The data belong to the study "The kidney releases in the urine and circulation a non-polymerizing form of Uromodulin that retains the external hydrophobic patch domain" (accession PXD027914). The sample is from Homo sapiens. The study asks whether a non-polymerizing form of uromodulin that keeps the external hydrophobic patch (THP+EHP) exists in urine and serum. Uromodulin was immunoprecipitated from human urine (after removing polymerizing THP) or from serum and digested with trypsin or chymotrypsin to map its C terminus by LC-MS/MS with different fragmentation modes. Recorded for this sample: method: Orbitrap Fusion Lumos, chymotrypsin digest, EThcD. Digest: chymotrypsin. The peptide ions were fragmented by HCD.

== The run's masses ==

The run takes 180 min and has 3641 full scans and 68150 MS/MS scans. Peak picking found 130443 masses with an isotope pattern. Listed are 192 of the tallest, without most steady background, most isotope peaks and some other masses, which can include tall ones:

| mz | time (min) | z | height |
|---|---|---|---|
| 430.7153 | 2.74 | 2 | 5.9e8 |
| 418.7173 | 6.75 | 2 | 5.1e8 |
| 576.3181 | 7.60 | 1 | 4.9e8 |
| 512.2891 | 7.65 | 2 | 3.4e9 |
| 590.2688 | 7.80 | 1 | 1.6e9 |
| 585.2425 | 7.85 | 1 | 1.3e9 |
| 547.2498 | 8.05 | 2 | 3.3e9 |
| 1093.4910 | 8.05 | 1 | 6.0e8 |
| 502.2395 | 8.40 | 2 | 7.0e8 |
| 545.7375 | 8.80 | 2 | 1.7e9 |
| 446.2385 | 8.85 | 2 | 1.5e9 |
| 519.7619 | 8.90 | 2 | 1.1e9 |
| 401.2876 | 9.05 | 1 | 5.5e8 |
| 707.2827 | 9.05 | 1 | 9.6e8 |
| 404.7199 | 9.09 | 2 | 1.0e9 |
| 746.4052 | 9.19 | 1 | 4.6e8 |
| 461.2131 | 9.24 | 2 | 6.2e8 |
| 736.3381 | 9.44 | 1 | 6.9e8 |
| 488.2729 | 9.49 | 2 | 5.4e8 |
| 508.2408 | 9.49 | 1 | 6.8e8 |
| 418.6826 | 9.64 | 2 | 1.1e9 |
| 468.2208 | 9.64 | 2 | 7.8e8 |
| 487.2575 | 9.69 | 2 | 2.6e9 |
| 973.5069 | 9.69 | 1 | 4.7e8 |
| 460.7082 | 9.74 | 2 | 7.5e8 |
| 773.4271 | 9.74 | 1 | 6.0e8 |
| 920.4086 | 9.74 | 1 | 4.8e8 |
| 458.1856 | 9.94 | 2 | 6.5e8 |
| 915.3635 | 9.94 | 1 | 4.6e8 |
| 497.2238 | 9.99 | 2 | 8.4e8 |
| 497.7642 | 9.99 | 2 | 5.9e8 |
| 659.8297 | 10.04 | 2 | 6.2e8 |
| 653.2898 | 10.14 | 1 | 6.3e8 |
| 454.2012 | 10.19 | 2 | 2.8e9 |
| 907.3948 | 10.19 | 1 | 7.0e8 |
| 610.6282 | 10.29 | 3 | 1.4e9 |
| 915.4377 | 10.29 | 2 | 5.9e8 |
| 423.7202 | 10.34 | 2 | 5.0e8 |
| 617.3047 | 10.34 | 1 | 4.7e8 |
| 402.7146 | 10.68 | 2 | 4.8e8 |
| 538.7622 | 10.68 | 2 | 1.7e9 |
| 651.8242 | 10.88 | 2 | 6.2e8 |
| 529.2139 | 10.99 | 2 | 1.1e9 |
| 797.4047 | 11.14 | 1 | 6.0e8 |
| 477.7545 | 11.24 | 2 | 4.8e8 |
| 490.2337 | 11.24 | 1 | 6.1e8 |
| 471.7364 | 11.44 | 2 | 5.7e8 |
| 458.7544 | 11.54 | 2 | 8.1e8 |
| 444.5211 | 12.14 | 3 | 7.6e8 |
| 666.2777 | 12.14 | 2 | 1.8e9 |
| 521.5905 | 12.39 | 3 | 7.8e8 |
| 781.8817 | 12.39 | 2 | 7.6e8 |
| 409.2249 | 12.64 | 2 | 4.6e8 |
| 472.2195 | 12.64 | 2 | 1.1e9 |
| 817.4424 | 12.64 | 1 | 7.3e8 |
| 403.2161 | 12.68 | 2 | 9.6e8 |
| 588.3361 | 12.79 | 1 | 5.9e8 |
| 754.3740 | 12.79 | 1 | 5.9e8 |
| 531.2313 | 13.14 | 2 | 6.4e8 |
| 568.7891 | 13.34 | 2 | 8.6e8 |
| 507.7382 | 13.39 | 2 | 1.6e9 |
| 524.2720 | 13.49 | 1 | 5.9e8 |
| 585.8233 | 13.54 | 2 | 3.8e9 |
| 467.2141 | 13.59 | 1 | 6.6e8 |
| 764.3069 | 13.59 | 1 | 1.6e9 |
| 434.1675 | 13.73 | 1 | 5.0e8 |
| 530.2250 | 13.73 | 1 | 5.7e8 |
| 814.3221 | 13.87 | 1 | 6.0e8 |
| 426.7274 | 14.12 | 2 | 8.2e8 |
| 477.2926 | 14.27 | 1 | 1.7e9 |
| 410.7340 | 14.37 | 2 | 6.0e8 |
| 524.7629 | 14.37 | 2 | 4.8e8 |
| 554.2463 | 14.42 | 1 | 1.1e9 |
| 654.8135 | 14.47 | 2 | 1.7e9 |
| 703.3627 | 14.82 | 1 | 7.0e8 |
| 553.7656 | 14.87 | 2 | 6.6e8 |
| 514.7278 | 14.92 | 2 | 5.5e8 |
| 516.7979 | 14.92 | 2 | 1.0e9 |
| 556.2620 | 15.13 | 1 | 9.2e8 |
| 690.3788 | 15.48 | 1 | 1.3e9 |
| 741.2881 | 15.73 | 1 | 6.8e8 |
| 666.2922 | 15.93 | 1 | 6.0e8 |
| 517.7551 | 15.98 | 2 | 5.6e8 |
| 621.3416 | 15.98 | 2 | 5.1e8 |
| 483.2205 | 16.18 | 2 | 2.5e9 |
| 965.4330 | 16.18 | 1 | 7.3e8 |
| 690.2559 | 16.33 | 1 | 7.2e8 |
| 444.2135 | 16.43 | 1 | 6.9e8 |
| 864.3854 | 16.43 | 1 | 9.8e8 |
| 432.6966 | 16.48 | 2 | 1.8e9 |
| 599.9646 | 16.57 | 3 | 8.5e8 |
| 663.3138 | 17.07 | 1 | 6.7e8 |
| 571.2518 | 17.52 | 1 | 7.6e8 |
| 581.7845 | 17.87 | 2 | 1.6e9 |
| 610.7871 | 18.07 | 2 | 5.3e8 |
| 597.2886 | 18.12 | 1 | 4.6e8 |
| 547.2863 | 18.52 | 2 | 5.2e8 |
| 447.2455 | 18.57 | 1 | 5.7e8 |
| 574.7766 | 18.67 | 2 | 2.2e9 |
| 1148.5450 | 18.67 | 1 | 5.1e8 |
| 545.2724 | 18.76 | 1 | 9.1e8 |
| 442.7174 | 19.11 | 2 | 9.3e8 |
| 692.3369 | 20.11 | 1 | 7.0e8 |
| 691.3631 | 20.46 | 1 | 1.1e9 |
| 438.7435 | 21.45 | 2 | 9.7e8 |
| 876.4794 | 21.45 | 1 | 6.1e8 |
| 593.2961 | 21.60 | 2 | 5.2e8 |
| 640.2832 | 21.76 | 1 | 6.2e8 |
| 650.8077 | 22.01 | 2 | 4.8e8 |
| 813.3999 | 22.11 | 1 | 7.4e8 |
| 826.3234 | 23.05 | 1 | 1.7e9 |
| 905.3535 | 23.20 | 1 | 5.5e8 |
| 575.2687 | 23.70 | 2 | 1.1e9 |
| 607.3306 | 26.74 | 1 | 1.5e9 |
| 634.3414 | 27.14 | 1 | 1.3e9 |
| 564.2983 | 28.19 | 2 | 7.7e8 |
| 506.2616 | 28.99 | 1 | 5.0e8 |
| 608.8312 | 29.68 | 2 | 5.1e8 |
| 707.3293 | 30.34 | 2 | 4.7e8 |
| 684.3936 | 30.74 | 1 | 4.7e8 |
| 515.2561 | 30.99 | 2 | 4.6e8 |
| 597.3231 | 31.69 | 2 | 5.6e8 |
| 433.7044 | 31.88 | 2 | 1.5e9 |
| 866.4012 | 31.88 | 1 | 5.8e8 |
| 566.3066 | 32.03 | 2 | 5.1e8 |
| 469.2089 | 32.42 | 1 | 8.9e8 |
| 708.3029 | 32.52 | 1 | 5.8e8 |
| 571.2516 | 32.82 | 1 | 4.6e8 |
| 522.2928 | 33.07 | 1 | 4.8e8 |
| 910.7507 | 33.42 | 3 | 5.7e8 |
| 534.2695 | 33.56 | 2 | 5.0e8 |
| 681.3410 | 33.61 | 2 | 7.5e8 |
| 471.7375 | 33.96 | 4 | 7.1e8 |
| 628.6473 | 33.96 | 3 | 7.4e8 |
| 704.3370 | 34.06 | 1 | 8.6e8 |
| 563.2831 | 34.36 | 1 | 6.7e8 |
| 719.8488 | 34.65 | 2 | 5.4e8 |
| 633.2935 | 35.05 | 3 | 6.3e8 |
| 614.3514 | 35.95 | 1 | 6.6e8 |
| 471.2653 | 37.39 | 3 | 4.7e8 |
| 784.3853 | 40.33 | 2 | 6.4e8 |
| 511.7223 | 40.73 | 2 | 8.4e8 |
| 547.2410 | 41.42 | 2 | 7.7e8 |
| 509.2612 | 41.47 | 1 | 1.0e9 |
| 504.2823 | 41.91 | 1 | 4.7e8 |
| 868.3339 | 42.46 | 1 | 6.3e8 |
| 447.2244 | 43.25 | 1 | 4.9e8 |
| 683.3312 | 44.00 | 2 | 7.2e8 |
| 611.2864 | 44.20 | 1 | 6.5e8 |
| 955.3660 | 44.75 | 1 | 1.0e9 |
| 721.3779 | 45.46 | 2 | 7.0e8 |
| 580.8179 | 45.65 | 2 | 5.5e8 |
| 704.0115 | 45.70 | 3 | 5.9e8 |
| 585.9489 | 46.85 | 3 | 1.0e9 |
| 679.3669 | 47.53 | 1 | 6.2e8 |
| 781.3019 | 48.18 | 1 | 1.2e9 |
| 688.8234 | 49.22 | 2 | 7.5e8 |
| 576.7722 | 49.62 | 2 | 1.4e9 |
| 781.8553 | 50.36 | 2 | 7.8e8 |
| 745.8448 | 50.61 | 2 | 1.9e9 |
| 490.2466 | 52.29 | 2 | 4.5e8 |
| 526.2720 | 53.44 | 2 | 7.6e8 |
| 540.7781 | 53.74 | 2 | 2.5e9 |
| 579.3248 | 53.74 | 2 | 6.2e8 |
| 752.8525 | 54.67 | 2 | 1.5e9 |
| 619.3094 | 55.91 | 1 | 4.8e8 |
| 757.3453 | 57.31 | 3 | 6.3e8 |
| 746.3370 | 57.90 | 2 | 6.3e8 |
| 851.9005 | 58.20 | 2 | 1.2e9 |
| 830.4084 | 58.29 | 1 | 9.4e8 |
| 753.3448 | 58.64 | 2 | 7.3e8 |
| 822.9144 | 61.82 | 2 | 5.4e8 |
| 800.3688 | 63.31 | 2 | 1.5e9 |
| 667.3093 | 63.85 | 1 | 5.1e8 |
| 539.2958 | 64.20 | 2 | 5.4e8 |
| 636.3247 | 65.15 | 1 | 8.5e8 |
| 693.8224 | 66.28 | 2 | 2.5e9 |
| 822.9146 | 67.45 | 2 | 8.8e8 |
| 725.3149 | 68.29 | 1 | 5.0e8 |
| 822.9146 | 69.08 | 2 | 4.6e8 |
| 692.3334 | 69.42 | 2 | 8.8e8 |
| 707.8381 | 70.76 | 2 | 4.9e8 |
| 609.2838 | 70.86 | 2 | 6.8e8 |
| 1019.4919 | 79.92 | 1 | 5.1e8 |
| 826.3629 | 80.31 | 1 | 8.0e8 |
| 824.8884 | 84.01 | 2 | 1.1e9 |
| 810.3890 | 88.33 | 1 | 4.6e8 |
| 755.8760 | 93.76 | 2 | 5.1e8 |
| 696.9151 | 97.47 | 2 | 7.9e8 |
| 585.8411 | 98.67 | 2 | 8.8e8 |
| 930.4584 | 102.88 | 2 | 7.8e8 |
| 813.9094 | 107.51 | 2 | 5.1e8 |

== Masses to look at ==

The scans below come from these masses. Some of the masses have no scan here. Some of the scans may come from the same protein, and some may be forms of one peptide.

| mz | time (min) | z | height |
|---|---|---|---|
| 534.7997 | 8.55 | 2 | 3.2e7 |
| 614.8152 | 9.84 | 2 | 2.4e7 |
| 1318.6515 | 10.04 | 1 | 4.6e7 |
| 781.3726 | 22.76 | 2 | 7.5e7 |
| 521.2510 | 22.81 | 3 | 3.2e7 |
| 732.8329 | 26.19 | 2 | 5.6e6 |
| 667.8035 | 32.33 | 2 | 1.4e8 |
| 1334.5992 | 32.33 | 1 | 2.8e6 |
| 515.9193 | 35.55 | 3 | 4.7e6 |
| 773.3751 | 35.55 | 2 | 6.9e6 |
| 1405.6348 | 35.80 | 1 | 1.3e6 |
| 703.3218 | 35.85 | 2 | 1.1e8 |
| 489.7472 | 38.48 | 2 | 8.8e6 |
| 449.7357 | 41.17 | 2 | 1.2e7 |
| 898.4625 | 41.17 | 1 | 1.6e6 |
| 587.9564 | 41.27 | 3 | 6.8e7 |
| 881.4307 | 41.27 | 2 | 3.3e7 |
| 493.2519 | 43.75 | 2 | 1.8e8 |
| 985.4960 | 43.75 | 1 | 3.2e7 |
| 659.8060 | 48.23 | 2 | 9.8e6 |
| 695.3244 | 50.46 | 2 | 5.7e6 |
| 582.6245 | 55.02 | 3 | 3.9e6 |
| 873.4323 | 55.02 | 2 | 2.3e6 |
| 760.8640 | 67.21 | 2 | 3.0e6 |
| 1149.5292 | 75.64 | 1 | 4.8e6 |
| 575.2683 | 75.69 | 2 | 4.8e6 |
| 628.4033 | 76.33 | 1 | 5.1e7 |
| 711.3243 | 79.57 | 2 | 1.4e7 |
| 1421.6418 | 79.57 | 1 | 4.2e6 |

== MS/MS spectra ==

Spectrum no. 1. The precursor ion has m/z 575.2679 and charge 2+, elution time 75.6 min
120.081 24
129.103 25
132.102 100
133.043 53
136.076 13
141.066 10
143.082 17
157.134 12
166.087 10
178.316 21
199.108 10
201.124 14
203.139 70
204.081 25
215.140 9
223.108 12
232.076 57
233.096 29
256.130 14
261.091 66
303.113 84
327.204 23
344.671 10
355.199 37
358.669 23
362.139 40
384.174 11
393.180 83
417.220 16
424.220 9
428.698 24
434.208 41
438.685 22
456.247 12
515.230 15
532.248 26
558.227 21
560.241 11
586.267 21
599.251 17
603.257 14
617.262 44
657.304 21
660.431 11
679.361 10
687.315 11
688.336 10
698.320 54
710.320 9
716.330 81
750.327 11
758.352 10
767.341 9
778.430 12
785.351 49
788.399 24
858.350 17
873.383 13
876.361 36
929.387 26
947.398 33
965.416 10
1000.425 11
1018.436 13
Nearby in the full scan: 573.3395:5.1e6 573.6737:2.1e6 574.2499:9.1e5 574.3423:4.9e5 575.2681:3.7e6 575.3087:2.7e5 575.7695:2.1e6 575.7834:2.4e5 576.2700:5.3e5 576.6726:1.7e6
Fragment assignments: 132.102: y1, 203.139: y2, 434.208: y4, 788.399: y8, 261.091: b2, 362.139: b3, 560.241: b5, 617.262: b6, 716.330: b7, 876.361: b8, 947.398: b9, 1018.436: b10, 599.251: b6-H2O, 698.320: b7-H2O, 858.350: b8-H2O, 929.387: b9-H2O, 1000.425: b10-H2O, 233.096: a2, 532.248: a5, 688.336: a7, 143.082: int(AA), 199.108: int(TP), 204.081: int(C[+57.0215]A-CO), 232.076: int(C[+57.0215]A), 256.130: int(PTG), 303.113: int(C[+57.0215]AA), 355.199: int(PTGV), 515.230: int(PTGVC[+57.0215]), 586.267: int(PTGVC[+57.0215]A), 133.043: Imm-C(cam)
Proposed sequence: METPTGVC[+57.0215]AAL, probability 0.98
From: Monocyte differentiation antigen CD14 (CD14, P08571)

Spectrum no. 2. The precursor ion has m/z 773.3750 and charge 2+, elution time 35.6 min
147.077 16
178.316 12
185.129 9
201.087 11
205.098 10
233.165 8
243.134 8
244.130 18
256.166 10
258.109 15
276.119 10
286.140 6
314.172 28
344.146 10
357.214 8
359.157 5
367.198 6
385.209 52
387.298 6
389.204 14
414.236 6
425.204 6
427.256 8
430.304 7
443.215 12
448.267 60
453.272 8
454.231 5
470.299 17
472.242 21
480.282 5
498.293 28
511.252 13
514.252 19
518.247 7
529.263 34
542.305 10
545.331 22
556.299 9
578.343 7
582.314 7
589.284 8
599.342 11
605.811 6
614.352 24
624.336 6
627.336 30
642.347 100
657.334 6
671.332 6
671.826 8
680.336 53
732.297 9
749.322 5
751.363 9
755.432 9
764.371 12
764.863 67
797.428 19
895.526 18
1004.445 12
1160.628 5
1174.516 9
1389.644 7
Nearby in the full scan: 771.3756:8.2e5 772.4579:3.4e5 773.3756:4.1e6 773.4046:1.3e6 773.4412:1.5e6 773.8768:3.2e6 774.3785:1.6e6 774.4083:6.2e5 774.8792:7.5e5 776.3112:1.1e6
Fragment assignments: 205.098: y1, 749.322: y5, 1004.445: y8, 1389.644: y12, 542.305: b5, 797.428: b8, 605.811: b11 2+, 671.332: b12 2+, 732.297: y5-NH3, 764.371: prec-H2O 2+, 764.863: prec-NH3 2+
Proposed sequence: RATVNPSAPRC[+57.0215]MW, probability 0.90
From: Monocyte differentiation antigen CD14 (CD14, P08571)

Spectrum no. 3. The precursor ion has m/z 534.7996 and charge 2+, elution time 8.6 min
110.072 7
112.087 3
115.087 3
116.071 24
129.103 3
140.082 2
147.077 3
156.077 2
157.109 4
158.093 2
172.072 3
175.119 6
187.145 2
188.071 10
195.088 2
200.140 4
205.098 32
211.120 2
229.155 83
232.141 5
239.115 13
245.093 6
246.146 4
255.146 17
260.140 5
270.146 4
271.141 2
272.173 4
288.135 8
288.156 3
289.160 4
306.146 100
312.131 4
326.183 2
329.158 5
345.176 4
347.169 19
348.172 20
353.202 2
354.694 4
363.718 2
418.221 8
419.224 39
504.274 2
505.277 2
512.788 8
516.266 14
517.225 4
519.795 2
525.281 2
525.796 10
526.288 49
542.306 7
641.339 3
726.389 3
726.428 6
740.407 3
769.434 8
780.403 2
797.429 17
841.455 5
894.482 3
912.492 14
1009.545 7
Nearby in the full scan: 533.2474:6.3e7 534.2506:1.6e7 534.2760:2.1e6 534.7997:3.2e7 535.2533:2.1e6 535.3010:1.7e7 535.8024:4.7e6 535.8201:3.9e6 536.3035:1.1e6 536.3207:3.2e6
Against scan 2, the neutral mass is about 477.15 Da lighter. The peaks in common include that scan's b5 and b8. Shifted by that mass: scan 2's y5 to 272.173 (y2 here), y12 to 912.492 (y9 here).
Fragment assignments: 175.119: y1, 272.173: y2, 641.339: y6, 740.407: y7, 841.455: y8, 912.492: y9, 542.306: b5, 726.389: b7, 797.429: b8, 894.482: b9, 157.109: y1-H2O, 158.093: y1-NH3, 255.146: y2-NH3, 326.183: y3-NH3, 211.120: b2-NH3, 525.281: b5-NH3, 354.694: b7-H2O 2+, 780.403: b8-NH3, 769.434: a8, 525.796: prec-H2O 2+, 526.288: prec-NH3 2+, 112.087: Imm-R-NH3
Proposed sequence: RATVNPSAPR, probability 0.99
From: Monocyte differentiation antigen CD14 (CD14, P08571)

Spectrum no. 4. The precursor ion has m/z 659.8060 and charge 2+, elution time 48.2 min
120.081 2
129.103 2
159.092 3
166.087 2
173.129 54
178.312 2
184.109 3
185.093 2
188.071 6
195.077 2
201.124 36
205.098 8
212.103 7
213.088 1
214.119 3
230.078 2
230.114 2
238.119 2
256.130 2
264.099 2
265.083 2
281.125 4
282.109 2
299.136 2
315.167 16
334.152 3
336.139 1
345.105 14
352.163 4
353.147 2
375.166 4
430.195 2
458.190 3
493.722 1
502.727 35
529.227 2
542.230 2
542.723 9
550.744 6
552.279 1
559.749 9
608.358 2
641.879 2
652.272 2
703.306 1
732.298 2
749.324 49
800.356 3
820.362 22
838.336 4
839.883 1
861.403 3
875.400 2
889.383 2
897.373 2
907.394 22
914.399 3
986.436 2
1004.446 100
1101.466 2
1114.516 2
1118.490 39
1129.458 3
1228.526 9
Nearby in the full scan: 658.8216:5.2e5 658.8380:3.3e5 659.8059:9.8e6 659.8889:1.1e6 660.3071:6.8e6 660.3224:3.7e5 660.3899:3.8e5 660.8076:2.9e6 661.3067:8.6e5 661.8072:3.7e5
Relative to scan 2, the neutral mass is about 227.14 Da lighter. The peaks in common include scan 2's y1, y5 and y8. Shifted by that mass: scan 2's b5 to 315.167 (b3 here).
Fragment assignments: 205.098: y1, 336.139: y2, 652.272: y4, 749.324: y5, 375.166: y5 2+, 820.362: y6, 907.394: y7, 1004.446: y8, 502.727: y8 2+, 1118.490: y9, 559.749: y9 2+, 201.124: b2, 315.167: b3, 1114.516: b10, 732.298: y5-NH3, 889.383: y7-H2O, 986.436: y8-H2O, 493.722: y8-H2O 2+, 1101.466: y9-NH3, 550.744: y9-H2O 2+, 552.279: b6-H2O, 173.129: a2, 184.109: int(NP-CO), 185.093: int(PS), 212.103: int(NP), 214.119: int(VN), 238.119: int(PSA-H2O), 256.130: int(PSA), 281.125: int(NPS-H2O), 299.136: int(NPS), 159.092: Imm-W
Proposed sequence: TVNPSAPRC[+57.0215]MW, probability 0.99
From: Monocyte differentiation antigen CD14 (CD14, P08571)

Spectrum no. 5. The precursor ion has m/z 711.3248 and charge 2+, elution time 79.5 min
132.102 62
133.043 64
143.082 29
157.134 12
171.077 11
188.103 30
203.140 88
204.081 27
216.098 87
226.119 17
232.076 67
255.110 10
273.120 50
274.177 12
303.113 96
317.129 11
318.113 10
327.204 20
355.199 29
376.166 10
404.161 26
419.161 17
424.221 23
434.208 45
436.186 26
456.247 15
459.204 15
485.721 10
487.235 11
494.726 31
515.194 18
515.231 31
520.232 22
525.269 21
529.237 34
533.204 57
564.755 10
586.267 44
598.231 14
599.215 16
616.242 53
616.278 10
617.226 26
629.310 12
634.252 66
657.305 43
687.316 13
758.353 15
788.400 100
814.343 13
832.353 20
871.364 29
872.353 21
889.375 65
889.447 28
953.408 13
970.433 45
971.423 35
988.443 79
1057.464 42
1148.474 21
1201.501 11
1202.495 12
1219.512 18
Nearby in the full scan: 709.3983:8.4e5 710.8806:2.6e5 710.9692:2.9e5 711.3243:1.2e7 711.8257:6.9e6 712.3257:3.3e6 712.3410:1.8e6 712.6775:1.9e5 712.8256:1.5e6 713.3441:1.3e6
Relative to scan 1, the neutral mass is about 272.11 Da heavier. Recurring here: scan 1's y1, y2, y4 and y8. Moved by the same mass: that scan's b2 to 533.204 (b5 here), b3 to 634.252 (b6 here), b5 to 832.353 (b8 here), b6 to 889.375 (b9 here), b7 to 988.443 (b10 here).
Fragment assignments: 132.102: y1, 203.140: y2, 274.177: y3, 434.208: y4, 788.400: y8, 889.447: y9, 216.098: b2, 273.120: b3, 404.161: b4, 533.204: b5, 634.252: b6, 832.353: b8, 889.375: b9, 988.443: b10, 1148.474: b11, 1219.512: b12, 255.110: b3-H2O, 515.194: b5-H2O, 616.242: b6-H2O, 617.226: b6-NH3, 814.343: b8-H2O, 871.364: b9-H2O, 872.353: b9-NH3, 970.433: b10-H2O, 971.423: b10-NH3, 1201.501: b12-H2O, 1202.495: b12-NH3, 188.103: a2, 376.166: a4, 143.082: int(AA), 204.081: int(C[+57.0215]A-CO), 232.076: int(C[+57.0215]A), 303.113: int(C[+57.0215]AA), 317.129: int(GVC[+57.0215]), 318.113: int(GME), 355.199: int(PTGV), 419.161: int(TGME), 515.231: int(PTGVC[+57.0215]), 586.267: int(PTGVC[+57.0215]A), 133.043: Imm-C(cam)
Proposed sequence: NTGMETPTGVC[+57.0215]AAL, probability 0.99
From: Monocyte differentiation antigen CD14 (CD14, P08571)

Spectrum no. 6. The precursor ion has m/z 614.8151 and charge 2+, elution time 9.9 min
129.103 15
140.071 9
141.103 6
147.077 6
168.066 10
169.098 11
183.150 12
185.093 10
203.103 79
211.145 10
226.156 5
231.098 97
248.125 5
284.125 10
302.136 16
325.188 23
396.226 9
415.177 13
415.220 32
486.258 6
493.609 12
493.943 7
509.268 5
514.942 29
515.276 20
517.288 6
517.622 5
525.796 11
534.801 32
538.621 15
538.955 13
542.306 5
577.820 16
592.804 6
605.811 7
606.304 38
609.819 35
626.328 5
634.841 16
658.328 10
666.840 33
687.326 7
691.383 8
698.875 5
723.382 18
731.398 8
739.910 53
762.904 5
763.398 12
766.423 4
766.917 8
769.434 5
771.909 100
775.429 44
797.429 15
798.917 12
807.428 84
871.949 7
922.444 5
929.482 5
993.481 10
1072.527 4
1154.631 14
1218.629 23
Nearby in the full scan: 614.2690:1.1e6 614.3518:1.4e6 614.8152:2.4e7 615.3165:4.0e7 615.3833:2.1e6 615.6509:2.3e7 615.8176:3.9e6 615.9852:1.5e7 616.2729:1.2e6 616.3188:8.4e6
Compared with scan 3, this peptide measures about 160.03 Da heavier. Shared peaks include that scan's b5 and b8. Shifted by that mass: that scan's y9 to 1072.527 (y10 here).
Fragment assignments: 687.326: y6, 1072.527: y10, 542.306: b5, 797.429: b8, 525.796: b10 2+, 415.177: y3-NH3, 517.288: b10-NH3 2+, 769.434: a8, 605.811: prec-H2O 2+, 606.304: prec-NH3 2+
Proposed sequence: RATVNPSAPRC[+57.0215], probability 0.70
From: Monocyte differentiation antigen CD14 (CD14, P08571), if the peptide is right

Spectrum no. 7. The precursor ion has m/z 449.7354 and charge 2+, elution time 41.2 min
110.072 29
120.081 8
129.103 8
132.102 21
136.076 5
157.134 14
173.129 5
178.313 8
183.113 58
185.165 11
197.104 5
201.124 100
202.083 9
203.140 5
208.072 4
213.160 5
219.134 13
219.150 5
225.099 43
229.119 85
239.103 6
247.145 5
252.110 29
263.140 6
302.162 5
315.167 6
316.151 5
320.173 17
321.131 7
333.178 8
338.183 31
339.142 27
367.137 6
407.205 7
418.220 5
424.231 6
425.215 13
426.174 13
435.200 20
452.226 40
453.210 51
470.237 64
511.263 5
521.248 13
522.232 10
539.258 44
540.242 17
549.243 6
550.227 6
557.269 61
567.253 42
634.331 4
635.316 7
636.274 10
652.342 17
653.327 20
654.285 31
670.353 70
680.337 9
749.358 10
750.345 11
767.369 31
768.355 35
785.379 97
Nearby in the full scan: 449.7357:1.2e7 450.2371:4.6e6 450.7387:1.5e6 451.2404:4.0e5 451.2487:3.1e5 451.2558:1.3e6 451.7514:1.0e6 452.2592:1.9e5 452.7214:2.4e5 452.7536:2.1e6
Fragment assignments: 132.102: y1, 219.134: y2, 333.178: y3, 470.237: y4, 557.269: y5, 670.353: y6, 785.379: y7, 229.119: b2, 680.337: b6, 767.369: b7, 315.167: y3-H2O, 316.151: y3-NH3, 452.226: y4-H2O, 453.210: y4-NH3, 539.258: y5-H2O, 540.242: y5-NH3, 652.342: y6-H2O, 653.327: y6-NH3, 768.355: y7-NH3, 749.358: b7-H2O, 750.345: b7-NH3, 201.124: a2, 197.104: int(SH-CO), 202.083: int(NS), 225.099: int(SH), 252.110: int(HN), 320.173: int(LSH-H2O), 321.131: int(SHN-H2O), 338.183: int(LSH), 339.142: int(SHN), 426.174: int(SHNS), 110.072: Imm-H
Proposed sequence: LDLSHNSL, probability 0.90 / LDLSHNSI, probability 0.05
From: Monocyte differentiation antigen CD14 (CD14, P08571) (or a close relative)

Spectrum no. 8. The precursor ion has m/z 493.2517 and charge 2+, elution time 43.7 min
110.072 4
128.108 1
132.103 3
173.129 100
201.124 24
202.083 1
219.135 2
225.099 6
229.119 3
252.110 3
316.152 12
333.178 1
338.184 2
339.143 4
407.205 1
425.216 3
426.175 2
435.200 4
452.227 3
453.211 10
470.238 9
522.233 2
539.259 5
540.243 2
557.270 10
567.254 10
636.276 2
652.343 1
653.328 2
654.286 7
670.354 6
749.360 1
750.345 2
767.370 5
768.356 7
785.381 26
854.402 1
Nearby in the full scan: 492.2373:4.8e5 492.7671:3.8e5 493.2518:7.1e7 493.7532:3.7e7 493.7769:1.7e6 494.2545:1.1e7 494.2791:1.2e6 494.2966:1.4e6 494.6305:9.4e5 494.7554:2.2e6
Against scan 7, the neutral mass is about 87.03 Da heavier. The peaks in common include scan 7's y1, y2, y3, y4, y5, y6 and y7. Shifted by that mass: scan 7's b2 to 316.152 (b3 here), b6 to 767.370 (b7 here), b7 to 854.402 (b8 here).
Fragment assignments: 132.103: y1, 219.135: y2, 333.178: y3, 470.238: y4, 557.270: y5, 670.354: y6, 785.381: y7, 201.124: b2, 316.152: b3, 653.328: b6, 767.370: b7, 854.402: b8, 452.227: y4-H2O, 453.211: y4-NH3, 539.259: y5-H2O, 540.243: y5-NH3, 652.343: y6-H2O, 768.356: y7-NH3, 749.360: b7-H2O, 750.345: b7-NH3, 173.129: a2, 202.083: int(NS), 225.099: int(SH), 229.119: int(LD), 252.110: int(HN), 338.184: int(LSH), 339.143: int(SHN), 426.175: int(SHNS), 110.072: Imm-H
Proposed sequence: SLDLSHNSL, probability 0.99
From: Monocyte differentiation antigen CD14 (CD14, P08571)

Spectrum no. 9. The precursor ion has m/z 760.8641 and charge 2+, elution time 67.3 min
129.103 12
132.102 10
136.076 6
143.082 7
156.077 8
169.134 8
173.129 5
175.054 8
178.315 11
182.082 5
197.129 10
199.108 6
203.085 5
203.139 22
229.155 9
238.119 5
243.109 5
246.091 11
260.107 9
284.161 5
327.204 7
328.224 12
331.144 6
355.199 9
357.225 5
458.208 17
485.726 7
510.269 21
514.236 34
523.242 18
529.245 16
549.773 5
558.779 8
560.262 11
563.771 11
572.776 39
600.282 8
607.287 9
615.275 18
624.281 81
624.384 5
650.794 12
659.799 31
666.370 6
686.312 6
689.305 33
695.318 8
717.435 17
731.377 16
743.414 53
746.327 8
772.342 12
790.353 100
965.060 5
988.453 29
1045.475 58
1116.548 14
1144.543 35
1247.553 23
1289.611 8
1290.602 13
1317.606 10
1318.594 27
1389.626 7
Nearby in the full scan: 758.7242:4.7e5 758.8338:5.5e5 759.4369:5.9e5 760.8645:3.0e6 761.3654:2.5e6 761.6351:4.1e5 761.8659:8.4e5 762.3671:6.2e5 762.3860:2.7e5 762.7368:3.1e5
Relative to scan 5, the neutral mass is about 99.08 Da heavier. The peaks in common include scan 5's y1 and y2. Shifted by that mass: that scan's b9 to 988.453, b11 to 1247.553 (b12 here), b12 to 1318.594 (b13 here).
Fragment assignments: 132.102: y1, 203.139: y2, 731.377: y8, 560.262: b5, 689.305: b6, 790.353: b7, 988.453: b9, 1045.475: b10, 523.242: b10 2+, 1144.543: b11, 572.776: b11 2+, 1247.553: b12, 624.281: b12 2+, 1318.594: b13, 659.799: b13 2+, 1389.626: b14, 695.318: b14 2+, 772.342: b7-H2O, 485.726: b9-H2O 2+, 514.236: b10-H2O 2+, 563.771: b11-H2O 2+, 615.275: b12-H2O 2+, 650.794: b13-H2O 2+, 686.312: b14-H2O 2+, 1116.548: a11, 1290.602: a13, 143.082: int(AA), 175.054: int(CA), 199.108: int(TP), 203.085: int(VC), 246.091: int(CAA), 260.107: int(GVC), 331.144: int(GVCA), 355.199: int(PTGV), 458.208: int(PTGVC), 529.245: int(PTGVCA)
Proposed sequence: RNTGMETPTGVCAAL, probability 0.99
From: Monocyte differentiation antigen CD14 (CD14, P08571)

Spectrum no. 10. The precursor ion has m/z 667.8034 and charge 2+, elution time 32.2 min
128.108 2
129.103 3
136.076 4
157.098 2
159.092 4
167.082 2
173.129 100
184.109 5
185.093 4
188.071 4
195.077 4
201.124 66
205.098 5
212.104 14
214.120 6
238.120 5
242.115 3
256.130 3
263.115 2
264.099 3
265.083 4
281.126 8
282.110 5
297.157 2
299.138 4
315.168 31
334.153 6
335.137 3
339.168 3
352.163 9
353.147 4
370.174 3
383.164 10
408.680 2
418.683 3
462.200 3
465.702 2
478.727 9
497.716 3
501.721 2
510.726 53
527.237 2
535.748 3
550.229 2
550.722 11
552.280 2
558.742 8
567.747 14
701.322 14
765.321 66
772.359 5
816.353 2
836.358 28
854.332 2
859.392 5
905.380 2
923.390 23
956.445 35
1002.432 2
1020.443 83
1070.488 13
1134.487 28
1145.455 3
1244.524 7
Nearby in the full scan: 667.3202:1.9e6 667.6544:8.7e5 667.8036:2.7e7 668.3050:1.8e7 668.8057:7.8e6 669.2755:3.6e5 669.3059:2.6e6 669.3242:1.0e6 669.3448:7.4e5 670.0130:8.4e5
Against scan 4, this peptide measures about 15.99 Da heavier. Recurring here: that scan's b2, b3 and y1. Shifted by that mass, divided by the ion's charge: scan 4's y5 to 765.321, y5 2+ to 383.164, y6 to 836.358, y7 to 923.390, y8 to 1020.443.
Fragment assignments: 205.098: y1, 765.321: y5, 383.164: y5 2+, 836.358: y6, 418.683: y6 2+, 923.390: y7, 462.200: y7 2+, 1020.443: y8, 510.726: y8 2+, 1134.487: y9, 567.747: y9 2+, 201.124: b2, 315.168: b3, 701.322: y5-CH4SO, 772.359: y6-CH4SO, 859.392: y7-CH4SO, 905.380: y7-H2O, 956.445: y8-CH4SO, 1002.432: y8-H2O, 478.727: y8-CH4SO 2+, 501.721: y8-H2O 2+, 1070.488: y9-CH4SO, 535.748: y9-CH4SO 2+, 558.742: y9-H2O 2+, 297.157: b3-H2O, 552.280: b6-H2O, 173.129: a2, 157.098: int(PS-CO), 167.082: int(PS-H2O), 184.109: int(NP-CO), 185.093: int(PS), 212.104: int(NP), 214.120: int(VN), 238.120: int(PSA-H2O), 256.130: int(PSA), 281.126: int(NPS-H2O), 299.138: int(NPS), 370.174: int(NPSA), 159.092: Imm-W
Proposed sequence: TVNPSAPRC[+57.0215]M[+15.9949]W, probability 0.98
From: Monocyte differentiation antigen CD14 (CD14, P08571)

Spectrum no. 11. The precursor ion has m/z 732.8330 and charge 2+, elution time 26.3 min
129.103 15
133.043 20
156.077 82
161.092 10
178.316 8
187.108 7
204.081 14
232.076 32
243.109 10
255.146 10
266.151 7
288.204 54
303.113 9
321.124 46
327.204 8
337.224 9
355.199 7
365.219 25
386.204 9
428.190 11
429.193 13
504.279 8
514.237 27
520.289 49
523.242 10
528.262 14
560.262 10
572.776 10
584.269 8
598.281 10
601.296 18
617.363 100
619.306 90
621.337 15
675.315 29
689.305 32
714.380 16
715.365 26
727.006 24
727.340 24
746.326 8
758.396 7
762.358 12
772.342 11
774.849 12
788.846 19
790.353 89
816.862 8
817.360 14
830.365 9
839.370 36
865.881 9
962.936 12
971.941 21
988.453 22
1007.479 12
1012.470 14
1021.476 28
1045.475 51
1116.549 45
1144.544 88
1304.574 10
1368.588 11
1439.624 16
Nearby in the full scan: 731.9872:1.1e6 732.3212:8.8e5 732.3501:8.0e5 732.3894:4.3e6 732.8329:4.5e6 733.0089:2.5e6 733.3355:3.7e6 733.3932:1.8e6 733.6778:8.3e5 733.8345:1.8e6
Relative to scan 9, this peptide measures about 56.06 Da lighter. The peaks in common include scan 9's b5, b6, b7, b9, b10, b10 2+, b11 and b11 2+. Moved by the same mass: that scan's y8 to 675.315 (y7 here).
Fragment assignments: 161.092: y2, 321.124: y3, 675.315: y7, 560.262: b5, 689.305: b6, 790.353: b7, 988.453: b9, 1045.475: b10, 523.242: b10 2+, 1144.544: b11, 572.776: b11 2+, 1304.574: b12, 303.113: y3-H2O, 772.342: b7-H2O, 514.237: b10-H2O 2+, 762.358: a7, 1116.549: a11, 355.199: int(PTGV), 133.043: Imm-C(cam)
Proposed sequence: RNTGMETPTGVC[+57.0215]AA, probability 0.99
From: Monocyte differentiation antigen CD14 (CD14, P08571)

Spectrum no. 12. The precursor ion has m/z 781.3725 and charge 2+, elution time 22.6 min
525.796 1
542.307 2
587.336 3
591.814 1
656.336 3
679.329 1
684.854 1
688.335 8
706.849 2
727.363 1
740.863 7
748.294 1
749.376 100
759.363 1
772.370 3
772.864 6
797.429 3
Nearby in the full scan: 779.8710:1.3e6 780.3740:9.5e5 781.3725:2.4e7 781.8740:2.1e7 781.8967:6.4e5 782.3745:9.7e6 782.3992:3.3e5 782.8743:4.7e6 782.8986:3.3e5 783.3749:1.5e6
Against scan 2, the neutral mass is about 15.99 Da heavier. The peaks in common include scan 2's b5 and b8. Shifted by that mass, divided by the ion's charge: scan 2's b12 2+ to 679.329.
Fragment assignments: 542.307: b5, 797.429: b8, 525.796: b10 2+, 679.329: b12 2+, 748.294: y5-NH3, 749.376: prec-CH4SO 2+, 772.370: prec-H2O 2+, 772.864: prec-NH3 2+
Proposed sequence: RATVNPSAPRC[+57.0215]M[+15.9949]W, probability 0.90
From: Monocyte differentiation antigen CD14 (CD14, P08571)

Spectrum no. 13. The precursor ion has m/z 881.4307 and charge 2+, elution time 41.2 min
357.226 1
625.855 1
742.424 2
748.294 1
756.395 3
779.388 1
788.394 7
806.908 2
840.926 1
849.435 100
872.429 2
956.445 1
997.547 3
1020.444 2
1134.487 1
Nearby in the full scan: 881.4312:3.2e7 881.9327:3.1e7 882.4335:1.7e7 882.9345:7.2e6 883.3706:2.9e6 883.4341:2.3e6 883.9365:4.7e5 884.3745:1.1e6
Against scan 12, the neutral mass is about 200.12 Da heavier. Shifted by that mass, divided by the ion's charge: that scan's b5 to 742.424 (b7 here), b8 to 997.547 (b10 here), b10 2+ to 625.855 (b12 2+ here), b12 2+ to 779.388 (b14 2+ here).
Fragment assignments: 1020.444: y8, 1134.487: y9, 357.226: b3, 742.424: b7, 997.547: b10, 625.855: b12 2+, 779.388: b14 2+, 748.294: y5-NH3, 956.445: y8-CH4SO, 849.435: prec-CH4SO 2+, 872.429: prec-H2O 2+
Proposed sequence: SLRATVNPSAPRC[+57.0215]M[+15.9949]W, probability 0.90
From: Monocyte differentiation antigen CD14 (CD14, P08571)

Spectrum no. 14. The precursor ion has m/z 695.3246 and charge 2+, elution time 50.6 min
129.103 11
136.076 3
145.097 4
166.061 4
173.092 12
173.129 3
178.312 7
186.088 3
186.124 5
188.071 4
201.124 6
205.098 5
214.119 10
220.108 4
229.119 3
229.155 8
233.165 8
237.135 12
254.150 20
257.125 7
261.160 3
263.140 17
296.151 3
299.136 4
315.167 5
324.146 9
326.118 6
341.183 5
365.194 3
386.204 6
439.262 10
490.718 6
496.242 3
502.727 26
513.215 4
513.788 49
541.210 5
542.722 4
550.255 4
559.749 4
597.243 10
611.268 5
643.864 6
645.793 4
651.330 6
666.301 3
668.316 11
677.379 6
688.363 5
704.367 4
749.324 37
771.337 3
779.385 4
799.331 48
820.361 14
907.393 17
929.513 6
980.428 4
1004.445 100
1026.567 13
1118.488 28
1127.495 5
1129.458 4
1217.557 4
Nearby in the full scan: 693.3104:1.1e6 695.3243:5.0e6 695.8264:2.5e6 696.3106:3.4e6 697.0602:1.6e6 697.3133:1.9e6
Against scan 4, this peptide measures about 71.04 Da heavier. The peaks in common include scan 4's y1, y5, y6, y7, y8, y8 2+, y9 and y9 2+. Shifted by that mass: scan 4's b3 to 386.204 (b4 here).
Fragment assignments: 205.098: y1, 749.324: y5, 820.361: y6, 907.393: y7, 1004.445: y8, 502.727: y8 2+, 1118.488: y9, 559.749: y9 2+, 1217.557: y10, 173.092: b2, 386.204: b4, 254.150: b3-H2O, 145.097: a2, 173.129: int(TV-CO), 186.124: int(VN-CO), 201.124: int(TV), 214.119: int(VN), 299.136: int(NPS), 315.167: int(TVN)
Proposed sequence: ATVNPSAPRC[+57.0215]MW, probability 0.99
From: Monocyte differentiation antigen CD14 (CD14, P08571)

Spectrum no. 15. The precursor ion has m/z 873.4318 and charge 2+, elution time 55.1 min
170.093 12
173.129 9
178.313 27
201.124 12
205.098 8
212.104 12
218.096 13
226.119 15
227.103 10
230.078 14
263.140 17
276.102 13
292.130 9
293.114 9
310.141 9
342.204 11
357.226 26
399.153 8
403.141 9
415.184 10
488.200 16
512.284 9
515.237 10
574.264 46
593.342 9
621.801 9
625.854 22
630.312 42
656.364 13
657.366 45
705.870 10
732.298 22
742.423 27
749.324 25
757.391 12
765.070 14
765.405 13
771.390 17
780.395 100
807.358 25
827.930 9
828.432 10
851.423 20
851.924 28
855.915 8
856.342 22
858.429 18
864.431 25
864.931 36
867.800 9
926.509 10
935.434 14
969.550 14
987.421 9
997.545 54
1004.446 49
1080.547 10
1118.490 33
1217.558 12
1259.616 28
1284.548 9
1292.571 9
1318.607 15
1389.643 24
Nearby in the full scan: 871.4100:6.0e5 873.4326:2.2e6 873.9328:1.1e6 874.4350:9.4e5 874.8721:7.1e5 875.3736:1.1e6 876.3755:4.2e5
Against scan 13, this peptide measures about 16.00 Da lighter. The peaks in common include scan 13's b3, b7, b10 and b12 2+. Moved by the same mass, divided by the ion's charge: scan 13's b14 2+ to 771.390, y8 to 1004.446, y9 to 1118.490.
Fragment assignments: 205.098: y1, 749.324: y5, 1004.446: y8, 1118.490: y9, 1217.558: y10, 1318.607: y11, 1389.643: y12, 201.124: b2, 357.226: b3, 742.423: b7, 926.509: b9, 997.545: b10, 625.854: b12 2+, 705.870: b13 2+, 771.390: b14 2+, 732.298: y5-NH3, 987.421: y8-NH3, 512.284: b5-NH3, 173.129: a2, 969.550: a10, 864.431: prec-H2O 2+, 864.931: prec-H2O 2+ iso1
Proposed sequence: SLRATVNPSAPRC[+57.0215]MW, probability 0.99
From: Monocyte differentiation antigen CD14 (CD14, P08571)

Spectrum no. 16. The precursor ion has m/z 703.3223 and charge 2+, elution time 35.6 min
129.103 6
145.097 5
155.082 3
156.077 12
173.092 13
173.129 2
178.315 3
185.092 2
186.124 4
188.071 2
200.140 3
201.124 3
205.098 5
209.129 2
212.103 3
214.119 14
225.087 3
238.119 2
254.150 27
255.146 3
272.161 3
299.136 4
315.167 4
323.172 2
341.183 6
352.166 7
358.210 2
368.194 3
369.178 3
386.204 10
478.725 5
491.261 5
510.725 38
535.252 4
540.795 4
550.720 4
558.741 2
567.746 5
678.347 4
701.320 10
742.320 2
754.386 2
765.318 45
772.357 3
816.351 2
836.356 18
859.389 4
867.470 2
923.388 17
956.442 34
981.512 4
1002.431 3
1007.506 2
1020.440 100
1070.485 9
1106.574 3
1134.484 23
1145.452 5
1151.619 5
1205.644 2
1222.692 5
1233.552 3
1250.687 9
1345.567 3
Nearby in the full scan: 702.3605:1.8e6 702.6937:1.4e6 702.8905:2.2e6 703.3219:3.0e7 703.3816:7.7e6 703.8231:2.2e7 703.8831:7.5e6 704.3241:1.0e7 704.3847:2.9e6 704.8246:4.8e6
Relative to scan 14, the neutral mass is about 16.00 Da heavier. Shared peaks include that scan's b2, b4 and y1. Moved by the same mass, divided by the ion's charge: scan 14's y5 to 765.318, y6 to 836.356, y7 to 923.388, y8 to 1020.440, y8 2+ to 510.725.
Fragment assignments: 205.098: y1, 765.318: y5, 836.356: y6, 923.388: y7, 1020.440: y8, 510.725: y8 2+, 1134.484: y9, 567.746: y9 2+, 1233.552: y10, 173.092: b2, 272.161: b3, 386.204: b4, 701.320: y5-CH4SO, 772.357: y6-CH4SO, 859.389: y7-CH4SO, 956.442: y8-CH4SO, 1002.431: y8-H2O, 478.725: y8-CH4SO 2+, 1070.485: y9-CH4SO, 558.741: y9-H2O 2+, 155.082: b2-H2O, 254.150: b3-H2O, 368.194: b4-H2O, 369.178: b4-NH3, 145.097: a2, 358.210: a4, 173.129: int(TV-CO), 185.092: int(PS), 186.124: int(VN-CO), 201.124: int(TV), 212.103: int(NP), 214.119: int(VN), 299.136: int(NPS), 315.167: int(TVN)
Proposed sequence: ATVNPSAPRC[+57.0215]M[+15.9949]W, probability 0.98
From: Monocyte differentiation antigen CD14 (CD14, P08571)

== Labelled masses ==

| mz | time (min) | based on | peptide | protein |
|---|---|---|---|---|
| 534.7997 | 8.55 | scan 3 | RATVNPSAPR | CD14 |
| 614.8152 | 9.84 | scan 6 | RATVNPSAPRC[+57.0215] (uncertain) | CD14, if the peptide is right |
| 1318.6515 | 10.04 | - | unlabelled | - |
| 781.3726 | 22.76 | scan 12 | RATVNPSAPRC[+57.0215]M[+15.9949]W | CD14 |
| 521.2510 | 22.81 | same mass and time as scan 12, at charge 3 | RATVNPSAPRC[+57.0215]M[+15.9949]W | CD14 |
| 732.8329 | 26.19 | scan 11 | RNTGMETPTGVC[+57.0215]AA | CD14 |
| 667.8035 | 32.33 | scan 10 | TVNPSAPRC[+57.0215]M[+15.9949]W | CD14 |
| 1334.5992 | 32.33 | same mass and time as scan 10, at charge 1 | TVNPSAPRC[+57.0215]M[+15.9949]W | CD14 |
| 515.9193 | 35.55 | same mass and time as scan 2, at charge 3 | RATVNPSAPRC[+57.0215]MW | CD14 |
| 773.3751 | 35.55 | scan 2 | RATVNPSAPRC[+57.0215]MW | CD14 |
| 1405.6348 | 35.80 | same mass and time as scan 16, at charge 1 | ATVNPSAPRC[+57.0215]M[+15.9949]W | CD14 |
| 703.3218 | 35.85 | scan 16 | ATVNPSAPRC[+57.0215]M[+15.9949]W | CD14 |
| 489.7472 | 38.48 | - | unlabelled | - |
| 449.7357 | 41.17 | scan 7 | LDLSHNSL | CD14 (or a close relative) |
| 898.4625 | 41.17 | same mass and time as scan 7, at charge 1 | LDLSHNSL | CD14 (or a close relative) |
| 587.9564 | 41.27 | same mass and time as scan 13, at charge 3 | SLRATVNPSAPRC[+57.0215]M[+15.9949]W | CD14 |
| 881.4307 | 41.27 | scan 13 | SLRATVNPSAPRC[+57.0215]M[+15.9949]W | CD14 |
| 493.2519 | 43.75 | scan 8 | SLDLSHNSL | CD14 |
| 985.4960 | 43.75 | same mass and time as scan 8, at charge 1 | SLDLSHNSL | CD14 |
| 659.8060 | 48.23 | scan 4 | TVNPSAPRC[+57.0215]MW | CD14 |
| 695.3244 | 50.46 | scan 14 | ATVNPSAPRC[+57.0215]MW | CD14 |
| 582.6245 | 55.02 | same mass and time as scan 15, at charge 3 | SLRATVNPSAPRC[+57.0215]MW | CD14 |
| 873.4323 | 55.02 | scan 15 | SLRATVNPSAPRC[+57.0215]MW | CD14 |
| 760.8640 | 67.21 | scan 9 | RNTGMETPTGVCAAL | CD14 |
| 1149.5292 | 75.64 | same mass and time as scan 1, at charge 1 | METPTGVC[+57.0215]AAL | CD14 |
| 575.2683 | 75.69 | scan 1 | METPTGVC[+57.0215]AAL | CD14 |
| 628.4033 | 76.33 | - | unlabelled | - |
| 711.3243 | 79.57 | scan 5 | NTGMETPTGVC[+57.0215]AAL | CD14 |
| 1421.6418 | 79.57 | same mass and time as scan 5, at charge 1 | NTGMETPTGVC[+57.0215]AAL | CD14 |

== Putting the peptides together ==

- Scans 1, 2, 3, 4, 5, 7, 8, 9, 10, 11, 12, 13, 14, 15 and 16: 11 peptides of Monocyte differentiation antigen CD14 (CD14, P08571). These scans cover residues 230-244 and 253-274 of its 375 residues. 1 of the peptides could also come from a close relative. Scan 6 may belong here too.